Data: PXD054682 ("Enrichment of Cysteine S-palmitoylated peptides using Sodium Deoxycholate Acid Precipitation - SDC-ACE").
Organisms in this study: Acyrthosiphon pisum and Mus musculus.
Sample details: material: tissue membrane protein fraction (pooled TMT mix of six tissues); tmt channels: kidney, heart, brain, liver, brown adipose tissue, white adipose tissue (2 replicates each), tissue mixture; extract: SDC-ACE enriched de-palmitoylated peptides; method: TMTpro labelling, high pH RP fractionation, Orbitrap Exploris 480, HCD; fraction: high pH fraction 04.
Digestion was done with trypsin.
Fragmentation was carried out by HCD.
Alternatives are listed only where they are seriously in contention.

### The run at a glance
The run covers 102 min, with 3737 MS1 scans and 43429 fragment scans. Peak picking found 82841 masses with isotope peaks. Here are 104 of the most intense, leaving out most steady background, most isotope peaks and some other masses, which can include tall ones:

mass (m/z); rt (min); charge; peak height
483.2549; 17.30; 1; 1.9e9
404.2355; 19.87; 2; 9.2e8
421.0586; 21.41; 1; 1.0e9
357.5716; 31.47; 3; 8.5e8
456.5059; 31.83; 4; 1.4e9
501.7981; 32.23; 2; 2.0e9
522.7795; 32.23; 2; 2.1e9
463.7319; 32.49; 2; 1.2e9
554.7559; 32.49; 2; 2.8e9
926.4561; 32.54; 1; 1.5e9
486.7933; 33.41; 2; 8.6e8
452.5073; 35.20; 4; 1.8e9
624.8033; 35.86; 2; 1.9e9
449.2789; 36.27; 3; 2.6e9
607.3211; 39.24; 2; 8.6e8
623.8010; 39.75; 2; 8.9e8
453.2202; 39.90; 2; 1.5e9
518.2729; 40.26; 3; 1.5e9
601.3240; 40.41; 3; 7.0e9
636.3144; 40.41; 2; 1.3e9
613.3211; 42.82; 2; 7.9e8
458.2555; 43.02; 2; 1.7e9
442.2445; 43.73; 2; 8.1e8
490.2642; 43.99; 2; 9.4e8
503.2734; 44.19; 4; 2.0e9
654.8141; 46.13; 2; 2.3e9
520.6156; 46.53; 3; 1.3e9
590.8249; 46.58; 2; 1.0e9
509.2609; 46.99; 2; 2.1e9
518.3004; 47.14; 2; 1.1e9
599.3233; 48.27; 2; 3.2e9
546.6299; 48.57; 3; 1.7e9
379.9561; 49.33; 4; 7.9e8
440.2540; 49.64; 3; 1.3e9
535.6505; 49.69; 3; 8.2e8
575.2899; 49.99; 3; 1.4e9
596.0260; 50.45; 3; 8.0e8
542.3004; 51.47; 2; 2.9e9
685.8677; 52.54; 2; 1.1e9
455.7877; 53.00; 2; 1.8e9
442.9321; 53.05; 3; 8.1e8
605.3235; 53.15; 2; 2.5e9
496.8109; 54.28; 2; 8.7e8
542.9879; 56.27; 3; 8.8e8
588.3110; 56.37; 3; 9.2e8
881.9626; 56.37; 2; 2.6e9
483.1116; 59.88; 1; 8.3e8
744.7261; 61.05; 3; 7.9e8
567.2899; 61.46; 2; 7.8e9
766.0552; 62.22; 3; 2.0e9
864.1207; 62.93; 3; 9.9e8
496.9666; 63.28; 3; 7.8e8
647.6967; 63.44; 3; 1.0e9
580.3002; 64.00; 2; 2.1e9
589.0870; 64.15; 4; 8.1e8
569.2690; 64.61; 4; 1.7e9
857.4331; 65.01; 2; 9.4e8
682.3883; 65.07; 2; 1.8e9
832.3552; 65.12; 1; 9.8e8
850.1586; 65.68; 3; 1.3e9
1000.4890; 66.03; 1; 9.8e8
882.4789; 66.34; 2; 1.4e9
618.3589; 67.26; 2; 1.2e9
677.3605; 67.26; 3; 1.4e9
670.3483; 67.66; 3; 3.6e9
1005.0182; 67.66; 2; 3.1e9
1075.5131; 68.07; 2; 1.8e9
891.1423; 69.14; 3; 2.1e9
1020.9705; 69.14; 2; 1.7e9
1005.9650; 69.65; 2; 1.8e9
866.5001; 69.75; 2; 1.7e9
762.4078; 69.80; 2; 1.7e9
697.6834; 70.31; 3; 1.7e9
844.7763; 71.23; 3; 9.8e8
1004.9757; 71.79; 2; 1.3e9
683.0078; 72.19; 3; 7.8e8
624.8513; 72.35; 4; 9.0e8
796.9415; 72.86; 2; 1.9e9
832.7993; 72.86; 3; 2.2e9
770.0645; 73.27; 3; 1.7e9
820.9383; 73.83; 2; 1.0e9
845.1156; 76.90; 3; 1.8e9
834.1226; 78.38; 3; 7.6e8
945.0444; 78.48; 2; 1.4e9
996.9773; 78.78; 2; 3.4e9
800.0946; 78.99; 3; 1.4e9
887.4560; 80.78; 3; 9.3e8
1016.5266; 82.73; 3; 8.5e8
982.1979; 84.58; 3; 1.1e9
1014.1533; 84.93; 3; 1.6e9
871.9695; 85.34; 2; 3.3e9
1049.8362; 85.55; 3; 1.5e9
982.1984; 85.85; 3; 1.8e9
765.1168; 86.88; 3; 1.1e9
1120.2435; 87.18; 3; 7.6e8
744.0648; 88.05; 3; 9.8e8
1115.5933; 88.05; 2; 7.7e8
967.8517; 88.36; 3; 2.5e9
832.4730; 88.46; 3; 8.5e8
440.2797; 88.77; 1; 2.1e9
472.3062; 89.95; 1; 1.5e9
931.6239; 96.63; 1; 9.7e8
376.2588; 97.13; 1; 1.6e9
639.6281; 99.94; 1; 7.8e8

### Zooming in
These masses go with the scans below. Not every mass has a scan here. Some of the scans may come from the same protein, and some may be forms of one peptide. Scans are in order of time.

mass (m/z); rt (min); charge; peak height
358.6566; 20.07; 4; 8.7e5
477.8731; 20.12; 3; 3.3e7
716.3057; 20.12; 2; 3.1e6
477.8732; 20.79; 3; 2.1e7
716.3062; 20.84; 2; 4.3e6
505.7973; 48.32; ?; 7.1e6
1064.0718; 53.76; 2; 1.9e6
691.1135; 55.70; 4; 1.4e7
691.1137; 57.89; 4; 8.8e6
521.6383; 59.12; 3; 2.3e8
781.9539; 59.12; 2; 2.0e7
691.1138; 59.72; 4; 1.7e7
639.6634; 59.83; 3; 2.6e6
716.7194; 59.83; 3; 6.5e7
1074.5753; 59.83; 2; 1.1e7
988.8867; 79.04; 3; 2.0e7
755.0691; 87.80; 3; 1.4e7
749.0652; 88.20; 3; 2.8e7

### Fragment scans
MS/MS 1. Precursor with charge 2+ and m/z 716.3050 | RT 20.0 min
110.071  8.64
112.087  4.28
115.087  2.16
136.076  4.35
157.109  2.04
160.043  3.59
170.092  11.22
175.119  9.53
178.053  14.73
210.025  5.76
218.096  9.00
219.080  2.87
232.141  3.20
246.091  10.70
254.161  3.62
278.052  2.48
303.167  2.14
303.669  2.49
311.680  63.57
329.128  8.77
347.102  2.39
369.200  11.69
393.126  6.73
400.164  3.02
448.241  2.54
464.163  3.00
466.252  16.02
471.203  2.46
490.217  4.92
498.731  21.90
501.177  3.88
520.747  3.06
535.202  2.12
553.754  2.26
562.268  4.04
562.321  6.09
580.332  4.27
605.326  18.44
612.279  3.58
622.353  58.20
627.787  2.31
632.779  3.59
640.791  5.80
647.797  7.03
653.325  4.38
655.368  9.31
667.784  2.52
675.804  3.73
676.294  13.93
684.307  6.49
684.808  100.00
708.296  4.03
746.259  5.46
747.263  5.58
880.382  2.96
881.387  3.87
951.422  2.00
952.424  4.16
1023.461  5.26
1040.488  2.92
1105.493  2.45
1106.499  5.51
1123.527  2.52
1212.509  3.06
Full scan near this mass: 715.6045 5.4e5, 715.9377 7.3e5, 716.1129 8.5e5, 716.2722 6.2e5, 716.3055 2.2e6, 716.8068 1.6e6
Call: NMM[+15.9949]AAC[+57.0215]DPRHGR
Estimated confidence: almost certain
Could also be: none
Protein: Tubulin beta-4B chain (Tubb4b, P68372) (or a close relative)
Peak assignments:
H immonium: 110.071
R-NH3 immonium: 112.087
y1-H2O: 157.109
y1: 175.119
a2: 218.096
y2: 232.141
b2: 246.091
b3-CH4SO: 329.128
internal AC[+57.0215]D: 347.102
y3: 369.200
b3: 393.126
b4-CH4SO: 400.164
internal PRHG: 448.241
b4: 464.163
b5-CH4SO: 471.203
b5: 535.202
y5-NH3: 605.326
y5: 622.353
p-CH4SO(2+): 684.307
b7-CH4SO: 746.259
y7-NH3: 880.382
y8-NH3: 951.422

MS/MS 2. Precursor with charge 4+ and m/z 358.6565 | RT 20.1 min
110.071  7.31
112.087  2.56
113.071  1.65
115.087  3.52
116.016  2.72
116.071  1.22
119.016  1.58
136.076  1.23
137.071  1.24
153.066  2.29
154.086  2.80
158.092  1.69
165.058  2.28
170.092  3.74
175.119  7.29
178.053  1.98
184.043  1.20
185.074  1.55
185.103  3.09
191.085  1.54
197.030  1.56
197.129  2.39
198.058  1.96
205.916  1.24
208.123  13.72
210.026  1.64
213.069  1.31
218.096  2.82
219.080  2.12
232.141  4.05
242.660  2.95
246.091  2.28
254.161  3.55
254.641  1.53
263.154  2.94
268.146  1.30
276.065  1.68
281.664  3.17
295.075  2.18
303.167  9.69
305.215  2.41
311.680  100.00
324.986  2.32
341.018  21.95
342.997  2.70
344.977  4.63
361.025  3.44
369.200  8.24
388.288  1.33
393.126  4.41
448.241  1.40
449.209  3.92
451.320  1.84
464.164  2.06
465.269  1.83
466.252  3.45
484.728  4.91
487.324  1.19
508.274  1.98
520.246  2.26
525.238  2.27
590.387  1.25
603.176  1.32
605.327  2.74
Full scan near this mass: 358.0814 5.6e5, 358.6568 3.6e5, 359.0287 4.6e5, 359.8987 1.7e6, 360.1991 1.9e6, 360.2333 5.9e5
Same neutral mass as scan 1, in a different charge state and at about the same time. Shared peaks include that scan's b2, b3, b4, y1, y2 and y3.
Call: NMM[+15.9949]AAC[+57.0215]DPRHGR
Estimated confidence: highly likely
Could also be: none
Protein: Tubulin beta-4B chain (Tubb4b, P68372) (or a close relative)
Peak assignments:
H immonium: 110.071
R-NH3 immonium: 112.087
y1-NH3: 158.092
y1: 175.119
y3(2+): 185.103
internal M[+15.9949]A-CO: 191.085
y5(3+): 208.123
a2: 218.096
internal M[+15.9949]A: 219.080
y2: 232.141
b2: 246.091
internal PR: 254.161
y4-NH3(2+): 254.641
y4(2+): 263.154
internal C[+57.0215]D: 276.065
y5-NH3(2+): 303.167
y5(2+): 311.680
y3: 369.200
b3: 393.126
internal PRHG: 448.241
y7(2+): 449.209
b4: 464.164
y8(2+): 484.728
y4-NH3: 508.274
y9(2+): 520.246
y5-NH3: 605.327

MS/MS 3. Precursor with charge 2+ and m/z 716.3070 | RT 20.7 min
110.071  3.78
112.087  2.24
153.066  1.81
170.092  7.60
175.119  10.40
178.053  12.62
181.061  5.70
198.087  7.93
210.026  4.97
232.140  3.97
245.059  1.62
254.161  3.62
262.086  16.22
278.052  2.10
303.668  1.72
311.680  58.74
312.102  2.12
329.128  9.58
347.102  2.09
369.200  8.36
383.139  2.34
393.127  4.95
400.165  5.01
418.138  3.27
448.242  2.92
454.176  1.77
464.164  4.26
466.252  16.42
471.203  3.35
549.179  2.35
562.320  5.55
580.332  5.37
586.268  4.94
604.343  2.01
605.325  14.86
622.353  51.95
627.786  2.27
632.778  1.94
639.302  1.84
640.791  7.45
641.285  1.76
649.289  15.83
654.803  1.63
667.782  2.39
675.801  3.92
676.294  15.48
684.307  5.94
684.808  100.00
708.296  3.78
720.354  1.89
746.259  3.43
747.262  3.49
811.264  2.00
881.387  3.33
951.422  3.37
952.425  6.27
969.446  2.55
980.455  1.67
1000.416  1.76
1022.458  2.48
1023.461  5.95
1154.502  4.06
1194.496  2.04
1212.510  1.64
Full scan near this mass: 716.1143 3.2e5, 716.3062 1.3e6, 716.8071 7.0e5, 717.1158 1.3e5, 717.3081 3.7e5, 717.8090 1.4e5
The same neutral mass as scan 2, at another charge. A modification may sit on another residue here, which would move the fragments between the two sites. Shared peaks include scan 2's b3, b4, y1, y2 and y3.
Call: NM[+15.9949]MAAC[+57.0215]DPRHGR
Estimated confidence: almost certain
Could also be: none
Protein: Tubulin beta-4B chain (Tubb4b, P68372) (or a close relative)
Peak assignments:
H immonium: 110.071
R-NH3 immonium: 112.087
y1: 175.119
b2-CH4SO: 198.087
y2: 232.140
b2-NH3: 245.059
b2: 262.086
b3-CH4SO: 329.128
internal AC[+57.0215]D: 347.102
y3: 369.200
b3: 393.127
b4-CH4SO: 400.165
internal AAC[+57.0215]D: 418.138
internal PRHG: 448.242
b4: 464.164
b5-CH4SO: 471.203
y5-NH3: 605.325
y5: 622.353
p-CH4SO(2+): 684.307
y6-NH3: 720.354
b7-CH4SO: 746.259
y8-NH3: 951.422
y9-NH3: 1022.458

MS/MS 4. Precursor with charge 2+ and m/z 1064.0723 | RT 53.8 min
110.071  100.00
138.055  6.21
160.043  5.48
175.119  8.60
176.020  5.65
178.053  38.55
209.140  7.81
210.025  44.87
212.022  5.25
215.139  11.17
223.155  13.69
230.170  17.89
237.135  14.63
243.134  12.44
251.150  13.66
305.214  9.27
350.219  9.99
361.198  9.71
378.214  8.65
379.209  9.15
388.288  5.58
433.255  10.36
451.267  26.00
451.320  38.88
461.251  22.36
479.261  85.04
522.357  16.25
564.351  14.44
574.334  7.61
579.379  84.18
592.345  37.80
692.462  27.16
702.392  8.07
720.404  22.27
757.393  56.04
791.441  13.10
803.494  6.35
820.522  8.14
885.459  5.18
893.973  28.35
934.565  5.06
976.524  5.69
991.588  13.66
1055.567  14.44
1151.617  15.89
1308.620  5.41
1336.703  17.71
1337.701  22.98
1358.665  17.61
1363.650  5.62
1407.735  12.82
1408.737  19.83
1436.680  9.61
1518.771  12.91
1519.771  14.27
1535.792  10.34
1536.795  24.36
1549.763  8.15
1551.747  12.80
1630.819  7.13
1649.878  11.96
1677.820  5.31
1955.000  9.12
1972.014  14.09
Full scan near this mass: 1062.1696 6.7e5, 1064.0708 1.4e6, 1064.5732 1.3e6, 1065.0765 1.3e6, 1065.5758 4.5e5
Call: EIVHIQAGQC[+57.0215]GNQIGAK[+304.2071]
Estimated confidence: about even
Could also be: EIVHLQAGQC[+57.0215]GNQIGAK[+304.2071] (about even)
The sequence fits with Ile and with Leu.
Protein: Tubulin beta-4B chain (Tubb4b, P68372) (or a close relative)
Peak assignments for the first candidate:
H immonium: 110.071
internal VH-CO: 209.140
a2: 215.139
internal HI-CO: 223.155
internal VH: 237.135
b2: 243.134
internal HI: 251.150
intact tag: 305.214
internal IVH: 350.219
internal HIQ: 379.209
a4: 451.267
y1: 451.320
b4-H2O: 461.251
b4: 479.261
y2: 522.357
a5: 564.351
b5-H2O: 574.334
y3: 579.379
b5: 592.345
y4: 692.462
b6-H2O: 702.392
b6: 720.404
b7: 791.441
y5-NH3: 803.494
y5: 820.522
y6: 934.565
b9: 976.524
y7: 991.588
y8: 1151.617
y10: 1336.703
y10 iso1: 1337.701
y11: 1407.735
y11 iso1: 1408.737
y12-NH3: 1518.771
y12-NH3 iso1: 1519.771
y12: 1535.792

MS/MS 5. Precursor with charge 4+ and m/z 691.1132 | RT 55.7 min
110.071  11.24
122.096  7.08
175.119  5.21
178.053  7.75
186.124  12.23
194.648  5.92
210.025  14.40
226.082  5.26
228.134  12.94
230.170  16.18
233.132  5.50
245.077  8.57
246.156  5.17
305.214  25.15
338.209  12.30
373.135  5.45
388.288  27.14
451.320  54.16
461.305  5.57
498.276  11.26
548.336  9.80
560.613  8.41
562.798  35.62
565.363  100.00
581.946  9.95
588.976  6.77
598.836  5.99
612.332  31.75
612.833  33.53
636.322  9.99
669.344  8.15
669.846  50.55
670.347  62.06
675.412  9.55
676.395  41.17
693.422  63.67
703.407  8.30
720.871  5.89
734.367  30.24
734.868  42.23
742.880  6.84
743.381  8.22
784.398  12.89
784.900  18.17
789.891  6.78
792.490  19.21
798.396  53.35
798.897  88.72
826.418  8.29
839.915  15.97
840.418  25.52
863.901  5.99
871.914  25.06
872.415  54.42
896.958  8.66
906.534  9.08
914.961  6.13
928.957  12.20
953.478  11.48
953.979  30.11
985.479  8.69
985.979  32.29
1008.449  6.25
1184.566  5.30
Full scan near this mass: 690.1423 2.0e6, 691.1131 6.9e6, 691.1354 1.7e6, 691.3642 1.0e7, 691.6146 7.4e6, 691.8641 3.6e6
Call: GRMSMK[+304.2071]EVDEQM[+15.9949]LNVQNK[+304.2071]
Estimated confidence: almost certain
Could also be: none
Protein: Tubulin beta-4B chain (Tubb4b, P68372) (or a close relative)
Peak assignments:
internal LN: 228.134
internal DE: 245.077
intact tag: 305.214
internal DEQ: 373.135
y1: 451.320
b6(2+): 498.276
y2-NH3: 548.336
b7(2+): 562.798
y2: 565.363
b8(2+): 612.332
b8(2+) iso1: 612.833
b9(2+): 669.846
b9(2+) iso1: 670.347
y3-H2O: 675.412
y3-NH3: 676.395
y3: 693.422
b10(2+): 734.367
b10(2+) iso1: 734.868
y4: 792.490
b11(2+): 798.396
b11(2+) iso1: 798.897
b12(2+): 871.914
y5: 906.534
b14(2+): 985.479

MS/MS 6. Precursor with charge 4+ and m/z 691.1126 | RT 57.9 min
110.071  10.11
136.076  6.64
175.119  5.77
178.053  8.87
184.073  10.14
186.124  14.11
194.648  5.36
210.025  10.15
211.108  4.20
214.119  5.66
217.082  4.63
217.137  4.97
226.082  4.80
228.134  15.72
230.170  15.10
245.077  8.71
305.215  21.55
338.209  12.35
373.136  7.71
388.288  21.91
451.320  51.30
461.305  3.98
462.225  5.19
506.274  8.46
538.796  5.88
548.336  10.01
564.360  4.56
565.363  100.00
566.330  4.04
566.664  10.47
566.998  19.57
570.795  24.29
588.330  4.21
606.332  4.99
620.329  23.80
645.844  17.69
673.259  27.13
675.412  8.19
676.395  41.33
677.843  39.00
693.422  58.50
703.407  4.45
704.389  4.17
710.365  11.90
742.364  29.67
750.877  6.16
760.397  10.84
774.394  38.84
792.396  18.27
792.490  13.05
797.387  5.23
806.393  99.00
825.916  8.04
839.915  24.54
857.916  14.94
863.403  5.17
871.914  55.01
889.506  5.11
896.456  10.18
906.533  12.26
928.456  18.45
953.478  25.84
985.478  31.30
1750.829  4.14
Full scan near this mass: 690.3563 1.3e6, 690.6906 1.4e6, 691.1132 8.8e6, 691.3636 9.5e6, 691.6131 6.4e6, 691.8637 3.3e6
The same precursor as scan 5, but 2 min later. A modification may sit on another residue here, which would move the fragments between the two sites. Recurring here: scan 5's b12(2+), b14(2+), y1, y2, y3, y4 and y5.
Call: GRMSM[+15.9949]K[+304.2071]EVDEQMLNVQNK[+304.2071]
Estimated confidence: about even
Could also be: GRM[+15.9949]SMK[+304.2071]EVDEQMLNVQNK[+304.2071] (about even)
The site of the modification is ambiguous.
Protein: Tubulin beta-4B chain (Tubb4b, P68372) (or a close relative)
Peak assignments for the first candidate:
internal NV-CO: 186.124
internal NV: 214.119
internal DE-CO: 217.082
internal LN: 228.134
internal DE: 245.077
intact tag: 305.215
internal DEQ: 373.136
y1: 451.320
b6(2+): 506.274
y2-NH3: 548.336
y2: 565.363
b7(2+): 570.795
b8(2+): 620.329
y3-H2O: 675.412
y3-NH3: 676.395
b9(2+): 677.843
y3: 693.422
y9(2+): 704.389
b10(2+): 742.364
y4: 792.490
b11-H2O(2+): 797.387
b11(2+): 806.393
b12-NH3(2+): 863.403
b12(2+): 871.914
y5-NH3: 889.506
y5: 906.533
b13(2+): 928.456
b14(2+): 985.478

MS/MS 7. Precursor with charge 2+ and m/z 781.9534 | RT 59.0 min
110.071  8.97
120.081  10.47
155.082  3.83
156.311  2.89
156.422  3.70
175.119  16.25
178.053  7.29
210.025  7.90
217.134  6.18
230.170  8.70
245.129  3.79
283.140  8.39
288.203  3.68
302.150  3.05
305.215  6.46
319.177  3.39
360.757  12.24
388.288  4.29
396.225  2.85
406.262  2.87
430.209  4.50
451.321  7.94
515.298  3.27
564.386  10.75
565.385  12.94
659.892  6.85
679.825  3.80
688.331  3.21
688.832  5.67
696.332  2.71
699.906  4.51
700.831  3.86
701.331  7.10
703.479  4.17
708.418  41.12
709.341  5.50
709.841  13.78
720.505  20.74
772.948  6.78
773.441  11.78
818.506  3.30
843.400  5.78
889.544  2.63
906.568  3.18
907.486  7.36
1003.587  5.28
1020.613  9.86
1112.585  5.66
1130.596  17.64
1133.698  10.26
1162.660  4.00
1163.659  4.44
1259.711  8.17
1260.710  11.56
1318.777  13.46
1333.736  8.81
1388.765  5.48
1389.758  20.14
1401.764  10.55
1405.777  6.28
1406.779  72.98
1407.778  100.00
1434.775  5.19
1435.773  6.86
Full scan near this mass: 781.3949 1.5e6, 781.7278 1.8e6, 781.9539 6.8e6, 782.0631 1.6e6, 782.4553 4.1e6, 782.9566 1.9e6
Call: FPGQLNADLRK[+304.2071]
Estimated confidence: almost certain
Could also be: none
Protein: Tubulin beta-4B chain (Tubb4b, P68372) (or a close relative)
Peak assignments:
F immonium: 120.081
a2: 217.134
b2: 245.129
internal PGQ: 283.140
b3: 302.150
intact tag: 305.215
internal PGQL: 396.225
b4: 430.209
y1: 451.321
y9(2+): 659.892
y10-NH3(2+): 699.906
y3-NH3: 703.479
y10(2+): 708.418
y3: 720.505
p-H2O(2+): 772.948
p-NH3(2+): 773.441
y4-NH3: 818.506
b8: 843.400
y5-NH3: 889.544
y5: 906.568
y6-NH3: 1003.587
y6: 1020.613
b10: 1112.585
y7: 1133.698
y9: 1318.777

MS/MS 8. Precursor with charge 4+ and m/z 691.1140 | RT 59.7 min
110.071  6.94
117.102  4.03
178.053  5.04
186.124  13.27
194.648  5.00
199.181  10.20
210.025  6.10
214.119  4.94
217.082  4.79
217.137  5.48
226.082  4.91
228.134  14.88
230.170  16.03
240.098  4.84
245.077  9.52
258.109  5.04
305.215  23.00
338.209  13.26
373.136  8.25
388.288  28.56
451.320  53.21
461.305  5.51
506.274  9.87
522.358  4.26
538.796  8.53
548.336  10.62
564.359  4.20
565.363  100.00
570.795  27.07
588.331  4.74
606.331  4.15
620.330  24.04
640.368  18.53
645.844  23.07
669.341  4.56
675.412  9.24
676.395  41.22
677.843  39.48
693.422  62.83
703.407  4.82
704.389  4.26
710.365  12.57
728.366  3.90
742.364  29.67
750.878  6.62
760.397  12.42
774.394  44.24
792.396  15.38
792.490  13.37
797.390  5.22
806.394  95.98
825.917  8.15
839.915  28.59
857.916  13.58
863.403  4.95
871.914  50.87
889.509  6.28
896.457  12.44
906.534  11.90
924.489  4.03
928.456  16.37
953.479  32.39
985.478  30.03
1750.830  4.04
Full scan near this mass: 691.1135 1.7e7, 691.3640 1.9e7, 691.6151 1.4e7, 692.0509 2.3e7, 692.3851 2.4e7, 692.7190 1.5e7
Same precursor as scan 5, but 4 min later. A modification may sit on another residue here, which would move the fragments between the two sites. The peaks in common include that scan's b12(2+), b14(2+), y1, y2, y3, y4 and y5.
Call: GRMSM[+15.9949]K[+304.2071]EVDEQMLNVQNK[+304.2071]
Estimated confidence: about even
Could also be: GRM[+15.9949]SMK[+304.2071]EVDEQMLNVQNK[+304.2071] (about even)
The site of the modification is ambiguous.
Protein: Tubulin beta-4B chain (Tubb4b, P68372) (or a close relative)
Peak assignments for the first candidate:
internal NV-CO: 186.124
internal NV: 214.119
internal DE-CO: 217.082
internal LN: 228.134
internal EQ-H2O: 240.098
internal DE: 245.077
internal EQ: 258.109
intact tag: 305.215
internal DEQ: 373.136
y1: 451.320
b6(2+): 506.274
y2-NH3: 548.336
y2: 565.363
b7(2+): 570.795
b8(2+): 620.330
y3-H2O: 675.412
y3-NH3: 676.395
b9(2+): 677.843
y3: 693.422
y9(2+): 704.389
b10(2+): 742.364
y4: 792.490
b11-H2O(2+): 797.390
b11(2+): 806.394
b12-NH3(2+): 863.403
b12(2+): 871.914
y5-NH3: 889.509
y5: 906.534
b13(2+): 928.456
b14(2+): 985.478

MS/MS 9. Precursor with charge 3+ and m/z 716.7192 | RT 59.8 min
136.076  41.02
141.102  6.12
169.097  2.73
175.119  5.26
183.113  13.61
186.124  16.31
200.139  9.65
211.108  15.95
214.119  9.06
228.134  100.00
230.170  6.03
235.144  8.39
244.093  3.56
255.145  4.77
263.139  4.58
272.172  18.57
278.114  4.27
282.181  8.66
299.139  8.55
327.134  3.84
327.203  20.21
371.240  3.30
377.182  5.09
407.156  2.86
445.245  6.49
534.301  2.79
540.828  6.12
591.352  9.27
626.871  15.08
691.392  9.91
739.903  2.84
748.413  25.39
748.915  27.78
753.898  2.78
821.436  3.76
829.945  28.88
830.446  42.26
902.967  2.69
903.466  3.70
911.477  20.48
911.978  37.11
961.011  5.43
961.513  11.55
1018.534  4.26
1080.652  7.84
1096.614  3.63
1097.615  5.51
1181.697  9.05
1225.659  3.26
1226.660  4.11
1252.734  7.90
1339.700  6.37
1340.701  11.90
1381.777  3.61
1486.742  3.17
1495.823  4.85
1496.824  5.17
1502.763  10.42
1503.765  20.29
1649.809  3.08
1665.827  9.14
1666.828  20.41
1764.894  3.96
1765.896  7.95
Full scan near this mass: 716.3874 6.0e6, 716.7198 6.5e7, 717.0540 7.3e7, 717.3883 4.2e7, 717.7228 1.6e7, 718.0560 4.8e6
Call: INVYYNEATGGK[+304.2071]YVPR
Estimated confidence: almost certain
Could also be: none
Protein: Tubulin beta-4B chain (Tubb4b, P68372)
Peak assignments:
Y immonium: 136.076
y1: 175.119
y3(2+): 186.124
a2: 200.139
b2-NH3: 211.108
internal NV: 214.119
b2: 228.134
internal VY-CO: 235.144
internal NE: 244.093
y2-NH3: 255.145
internal VY: 263.139
y2: 272.172
internal YN: 278.114
internal YY-CO: 299.139
internal YY: 327.134
b3: 327.203
y3: 371.240
internal NVY: 377.182
internal YNE: 407.156
y4: 534.301
y7(2+): 540.828
y8(2+): 591.352
y9(2+): 626.871
y10(2+): 691.392
y11-NH3(2+): 739.903
y11(2+): 748.413
y11(2+) iso1: 748.915
y12-NH3(2+): 821.436
y12(2+): 829.945
y12(2+) iso1: 830.446
y13-NH3(2+): 902.967
y13-NH3(2+) iso1: 903.466
y13(2+): 911.477
y13(2+) iso1: 911.978
y14(2+): 961.011
y14(2+) iso1: 961.513
y7: 1080.652
y8: 1181.697
y9: 1252.734
y10: 1381.777
y11: 1495.823
y11 iso1: 1496.824

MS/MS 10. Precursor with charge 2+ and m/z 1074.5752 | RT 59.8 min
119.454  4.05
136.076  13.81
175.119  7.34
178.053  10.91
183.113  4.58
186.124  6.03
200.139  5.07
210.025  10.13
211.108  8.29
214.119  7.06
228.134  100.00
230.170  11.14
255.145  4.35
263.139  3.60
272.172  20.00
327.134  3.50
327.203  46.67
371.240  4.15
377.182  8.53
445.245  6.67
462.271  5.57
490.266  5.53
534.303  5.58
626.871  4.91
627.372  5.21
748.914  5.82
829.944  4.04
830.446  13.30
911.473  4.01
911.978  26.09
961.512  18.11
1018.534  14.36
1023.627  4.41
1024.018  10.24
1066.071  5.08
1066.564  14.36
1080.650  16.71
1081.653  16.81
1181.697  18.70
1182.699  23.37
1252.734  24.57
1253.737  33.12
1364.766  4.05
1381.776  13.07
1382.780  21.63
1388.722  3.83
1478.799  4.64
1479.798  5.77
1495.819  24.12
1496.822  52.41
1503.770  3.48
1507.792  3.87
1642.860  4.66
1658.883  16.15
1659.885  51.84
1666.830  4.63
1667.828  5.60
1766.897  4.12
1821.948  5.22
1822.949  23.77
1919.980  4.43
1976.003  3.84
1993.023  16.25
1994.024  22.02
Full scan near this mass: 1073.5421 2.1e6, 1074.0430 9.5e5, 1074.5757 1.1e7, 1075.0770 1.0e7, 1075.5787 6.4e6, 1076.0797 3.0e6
Same neutral mass as scan 9, in a different charge state and at about the same time. Recurring here: that scan's y7, y8, y9, y9(2+), y10, y11, y12(2+) and y13(2+).
Call: INVYYNEATGGK[+304.2071]YVPR
Estimated confidence: almost certain
Could also be: none
Protein: Tubulin beta-4B chain (Tubb4b, P68372)
Peak assignments:
Y immonium: 136.076
y1: 175.119
internal NV-CO: 186.124
a2: 200.139
b2-NH3: 211.108
internal NV: 214.119
b2: 228.134
y2-NH3: 255.145
internal VY: 263.139
y2: 272.172
internal YY: 327.134
b3: 327.203
y3: 371.240
internal NVY: 377.182
a4: 462.271
b4: 490.266
y4: 534.303
y9(2+): 626.871
y9(2+) iso1: 627.372
y12(2+): 829.944
y13(2+): 911.473
y6: 1023.627
y7: 1080.650
y7 iso1: 1081.653
y8: 1181.697
y8 iso1: 1182.699
y9: 1252.734
y9 iso1: 1253.737
y10: 1381.776
y10 iso1: 1382.780
y11-NH3: 1478.799
y11-NH3 iso1: 1479.798
y11: 1495.819
y12: 1658.883
y13: 1821.948

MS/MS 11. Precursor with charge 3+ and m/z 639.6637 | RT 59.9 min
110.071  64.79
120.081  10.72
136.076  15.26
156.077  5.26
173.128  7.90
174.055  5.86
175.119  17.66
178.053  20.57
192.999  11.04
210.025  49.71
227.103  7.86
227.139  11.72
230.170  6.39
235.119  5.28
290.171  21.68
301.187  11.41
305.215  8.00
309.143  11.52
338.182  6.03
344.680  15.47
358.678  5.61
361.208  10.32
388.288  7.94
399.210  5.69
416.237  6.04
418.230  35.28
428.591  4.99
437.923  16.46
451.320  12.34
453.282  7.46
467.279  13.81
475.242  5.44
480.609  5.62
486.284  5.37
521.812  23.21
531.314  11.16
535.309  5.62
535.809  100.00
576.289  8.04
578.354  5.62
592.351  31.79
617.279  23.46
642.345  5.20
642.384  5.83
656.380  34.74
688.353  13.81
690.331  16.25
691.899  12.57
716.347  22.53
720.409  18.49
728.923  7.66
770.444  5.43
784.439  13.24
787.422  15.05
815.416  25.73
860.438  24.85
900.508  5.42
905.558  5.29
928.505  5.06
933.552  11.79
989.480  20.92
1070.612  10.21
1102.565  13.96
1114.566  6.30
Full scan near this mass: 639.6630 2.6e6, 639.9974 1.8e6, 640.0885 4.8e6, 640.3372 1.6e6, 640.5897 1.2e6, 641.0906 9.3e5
Call: [+304.2071]-MREIVHIQAGQC[+57.0215]GN
Estimated confidence: about even
Could also be: [+304.2071]-MREIVHLQAGQC[+57.0215]GN (about even)
The sequence fits with Ile and with Leu.
Protein: Tubulin beta-4B chain (Tubb4b, P68372) (or a close relative)
Peak assignments for the first candidate:
H immonium: 110.071
intact tag: 305.215
b5(2+): 467.279
b6(2+): 535.809
b2: 592.351
b8(2+): 656.380
b9(2+): 691.899
b10(2+): 720.409
b11(2+): 784.439
a5: 905.558
b5: 933.552
b6: 1070.612

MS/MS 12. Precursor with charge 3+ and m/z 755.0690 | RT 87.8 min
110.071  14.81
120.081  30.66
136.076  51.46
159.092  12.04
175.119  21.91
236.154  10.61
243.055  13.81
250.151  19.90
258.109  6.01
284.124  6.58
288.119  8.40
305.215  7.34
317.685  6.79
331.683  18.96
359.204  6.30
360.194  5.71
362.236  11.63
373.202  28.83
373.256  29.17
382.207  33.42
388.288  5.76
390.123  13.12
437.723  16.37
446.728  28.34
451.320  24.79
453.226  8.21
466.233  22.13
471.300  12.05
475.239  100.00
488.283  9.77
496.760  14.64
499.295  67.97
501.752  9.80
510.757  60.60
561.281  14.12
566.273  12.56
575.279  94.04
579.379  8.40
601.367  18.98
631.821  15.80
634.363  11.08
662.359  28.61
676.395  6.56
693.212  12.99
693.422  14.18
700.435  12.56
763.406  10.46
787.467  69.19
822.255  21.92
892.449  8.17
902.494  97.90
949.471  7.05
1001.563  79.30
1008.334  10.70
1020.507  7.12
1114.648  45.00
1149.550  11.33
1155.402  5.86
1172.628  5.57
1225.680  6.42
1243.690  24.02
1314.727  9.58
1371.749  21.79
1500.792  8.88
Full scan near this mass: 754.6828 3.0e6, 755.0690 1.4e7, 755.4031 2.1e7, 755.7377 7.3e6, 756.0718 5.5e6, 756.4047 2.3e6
Call: [+304.2071]-GHYTEGAELVDSVLDVVR
Estimated confidence: almost certain
Could also be: none
Protein: Tubulin beta-4B chain (Tubb4b, P68372) (or a close relative)
Peak assignments:
H immonium: 110.071
Y immonium: 136.076
y1: 175.119
b2(2+): 250.151
internal EGA: 258.109
internal TEG: 288.119
intact tag: 305.215
b3(2+): 331.683
b1: 362.236
b4-H2O(2+): 373.202
y3: 373.256
b4(2+): 382.207
b5-H2O(2+): 437.723
b5(2+): 446.728
b6-H2O(2+): 466.233
a2: 471.300
b6(2+): 475.239
y4: 488.283
b2: 499.295
b7-H2O(2+): 501.752
b7(2+): 510.757
b8-H2O(2+): 566.273
b8(2+): 575.279
y5: 601.367
b9(2+): 631.821
a3: 634.363
b3: 662.359
y6: 700.435
b4: 763.406
y7: 787.467
b5: 892.449
y8: 902.494
b6: 949.471
y9: 1001.563
b7: 1020.507
y10: 1114.648
b8: 1149.550
y11-H2O: 1225.680
y11: 1243.690
y12: 1314.727
y13: 1371.749
y14: 1500.792

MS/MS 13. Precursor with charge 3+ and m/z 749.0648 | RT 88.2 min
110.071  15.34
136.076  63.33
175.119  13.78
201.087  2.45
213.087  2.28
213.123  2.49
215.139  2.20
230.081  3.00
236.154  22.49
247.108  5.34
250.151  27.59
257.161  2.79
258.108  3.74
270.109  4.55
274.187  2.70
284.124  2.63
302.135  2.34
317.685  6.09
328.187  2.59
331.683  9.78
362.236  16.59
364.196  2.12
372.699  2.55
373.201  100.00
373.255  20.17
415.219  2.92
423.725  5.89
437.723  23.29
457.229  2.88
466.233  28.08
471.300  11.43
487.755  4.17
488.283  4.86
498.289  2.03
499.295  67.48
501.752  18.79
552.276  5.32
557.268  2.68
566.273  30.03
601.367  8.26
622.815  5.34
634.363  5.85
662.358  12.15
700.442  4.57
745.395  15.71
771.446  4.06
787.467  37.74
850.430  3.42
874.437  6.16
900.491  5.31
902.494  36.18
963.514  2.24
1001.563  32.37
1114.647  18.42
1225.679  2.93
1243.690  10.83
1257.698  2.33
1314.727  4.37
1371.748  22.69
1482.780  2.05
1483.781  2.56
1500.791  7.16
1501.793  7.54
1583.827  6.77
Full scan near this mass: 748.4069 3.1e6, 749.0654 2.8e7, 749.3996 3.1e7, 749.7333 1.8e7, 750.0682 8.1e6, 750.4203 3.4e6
Relative to scan 12, this peptide measures about 18.01 Da lighter. Recurring here: scan 12's y7, y8, y9, y10, y11, y12, y13 and y14. Shifted by that mass, divided by the ion's charge: scan 12's b4 to 745.395, b4(2+) to 373.201, b5 to 874.437, b5(2+) to 437.723, b6(2+) to 466.233.
Call: [+304.2071]-GHYT[-18.0106]EGAELVDSVLDVVR
Estimated confidence: highly likely
Could also be: none
Protein: Tubulin beta-4B chain (Tubb4b, P68372) (or a close relative)
Peak assignments:
H immonium: 110.071
Y immonium: 136.076
y1: 175.119
internal AE: 201.087
internal T[-18.0106]E: 213.087
internal YT[-18.0106]: 247.108
b2(2+): 250.151
y2-NH3: 257.161
internal EGA: 258.108
internal T[-18.0106]EG: 270.109
y2: 274.187
internal VDS-H2O: 284.124
internal VDS: 302.135
internal LVD: 328.187
b3(2+): 331.683
b1: 362.236
b4-H2O(2+): 364.196
b4(2+): 373.201
y3: 373.255
internal LVDS: 415.219
b5(2+): 437.723
b6-H2O(2+): 457.229
b6(2+): 466.233
a2: 471.300
y4: 488.283
b2: 499.295
b7(2+): 501.752
b8-H2O(2+): 557.268
b8(2+): 566.273
y5: 601.367
b9(2+): 622.815
a3: 634.363
b3: 662.358
y6: 700.442
b4: 745.395
y7: 787.467
b5: 874.437
y8: 902.494
y9: 1001.563
y10: 1114.647
y11-H2O: 1225.679
y11: 1243.690
y12: 1314.727
y13: 1371.748
y14-H2O: 1482.780
y14-H2O iso1: 1483.781
y14: 1500.791
y14 iso1: 1501.793
y15: 1583.827

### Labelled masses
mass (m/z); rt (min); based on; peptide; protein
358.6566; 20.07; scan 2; NMM[+15.9949]AAC[+57.0215]DPRHGR; Tubb4b (or a close relative)
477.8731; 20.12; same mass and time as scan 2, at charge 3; NMM[+15.9949]AAC[+57.0215]DPRHGR; Tubb4b (or a close relative)
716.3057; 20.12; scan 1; NMM[+15.9949]AAC[+57.0215]DPRHGR; Tubb4b (or a close relative)
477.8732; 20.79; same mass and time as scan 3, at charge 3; NM[+15.9949]MAAC[+57.0215]DPRHGR; Tubb4b (or a close relative)
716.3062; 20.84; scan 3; NM[+15.9949]MAAC[+57.0215]DPRHGR; Tubb4b (or a close relative)
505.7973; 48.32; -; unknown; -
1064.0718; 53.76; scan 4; EIVHIQAGQC[+57.0215]GNQIGAK[+304.2071] (I or L uncertain); Tubb4b (or a close relative)
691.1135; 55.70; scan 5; GRMSMK[+304.2071]EVDEQM[+15.9949]LNVQNK[+304.2071]; Tubb4b (or a close relative)
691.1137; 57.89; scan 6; GRMSM[+15.9949]K[+304.2071]EVDEQMLNVQNK[+304.2071] (site uncertain); Tubb4b (or a close relative)
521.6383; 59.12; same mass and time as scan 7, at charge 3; FPGQLNADLRK[+304.2071]; Tubb4b (or a close relative)
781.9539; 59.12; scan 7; FPGQLNADLRK[+304.2071]; Tubb4b (or a close relative)
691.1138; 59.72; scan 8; GRMSM[+15.9949]K[+304.2071]EVDEQMLNVQNK[+304.2071] (site uncertain); Tubb4b (or a close relative)
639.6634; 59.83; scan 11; [+304.2071]-MREIVHIQAGQC[+57.0215]GN (I or L uncertain); Tubb4b (or a close relative)
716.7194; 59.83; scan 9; INVYYNEATGGK[+304.2071]YVPR; Tubb4b
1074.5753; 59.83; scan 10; INVYYNEATGGK[+304.2071]YVPR; Tubb4b
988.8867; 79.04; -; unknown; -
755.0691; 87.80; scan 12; [+304.2071]-GHYTEGAELVDSVLDVVR; Tubb4b (or a close relative)
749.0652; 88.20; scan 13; [+304.2071]-GHYT[-18.0106]EGAELVDSVLDVVR; Tubb4b (or a close relative)

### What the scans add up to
- Scans 1, 2, 3, 4, 5, 6, 7, 8, 9, 10, 11, 12 and 13: 7 peptides of Tubulin beta-4B chain (Tubb4b, P68372). These scans cover residues 1-19, 47-62, 104-121, 242-252, 298-309 and 319-336 of its 445 residues. 6 of the peptides could also come from a close relative.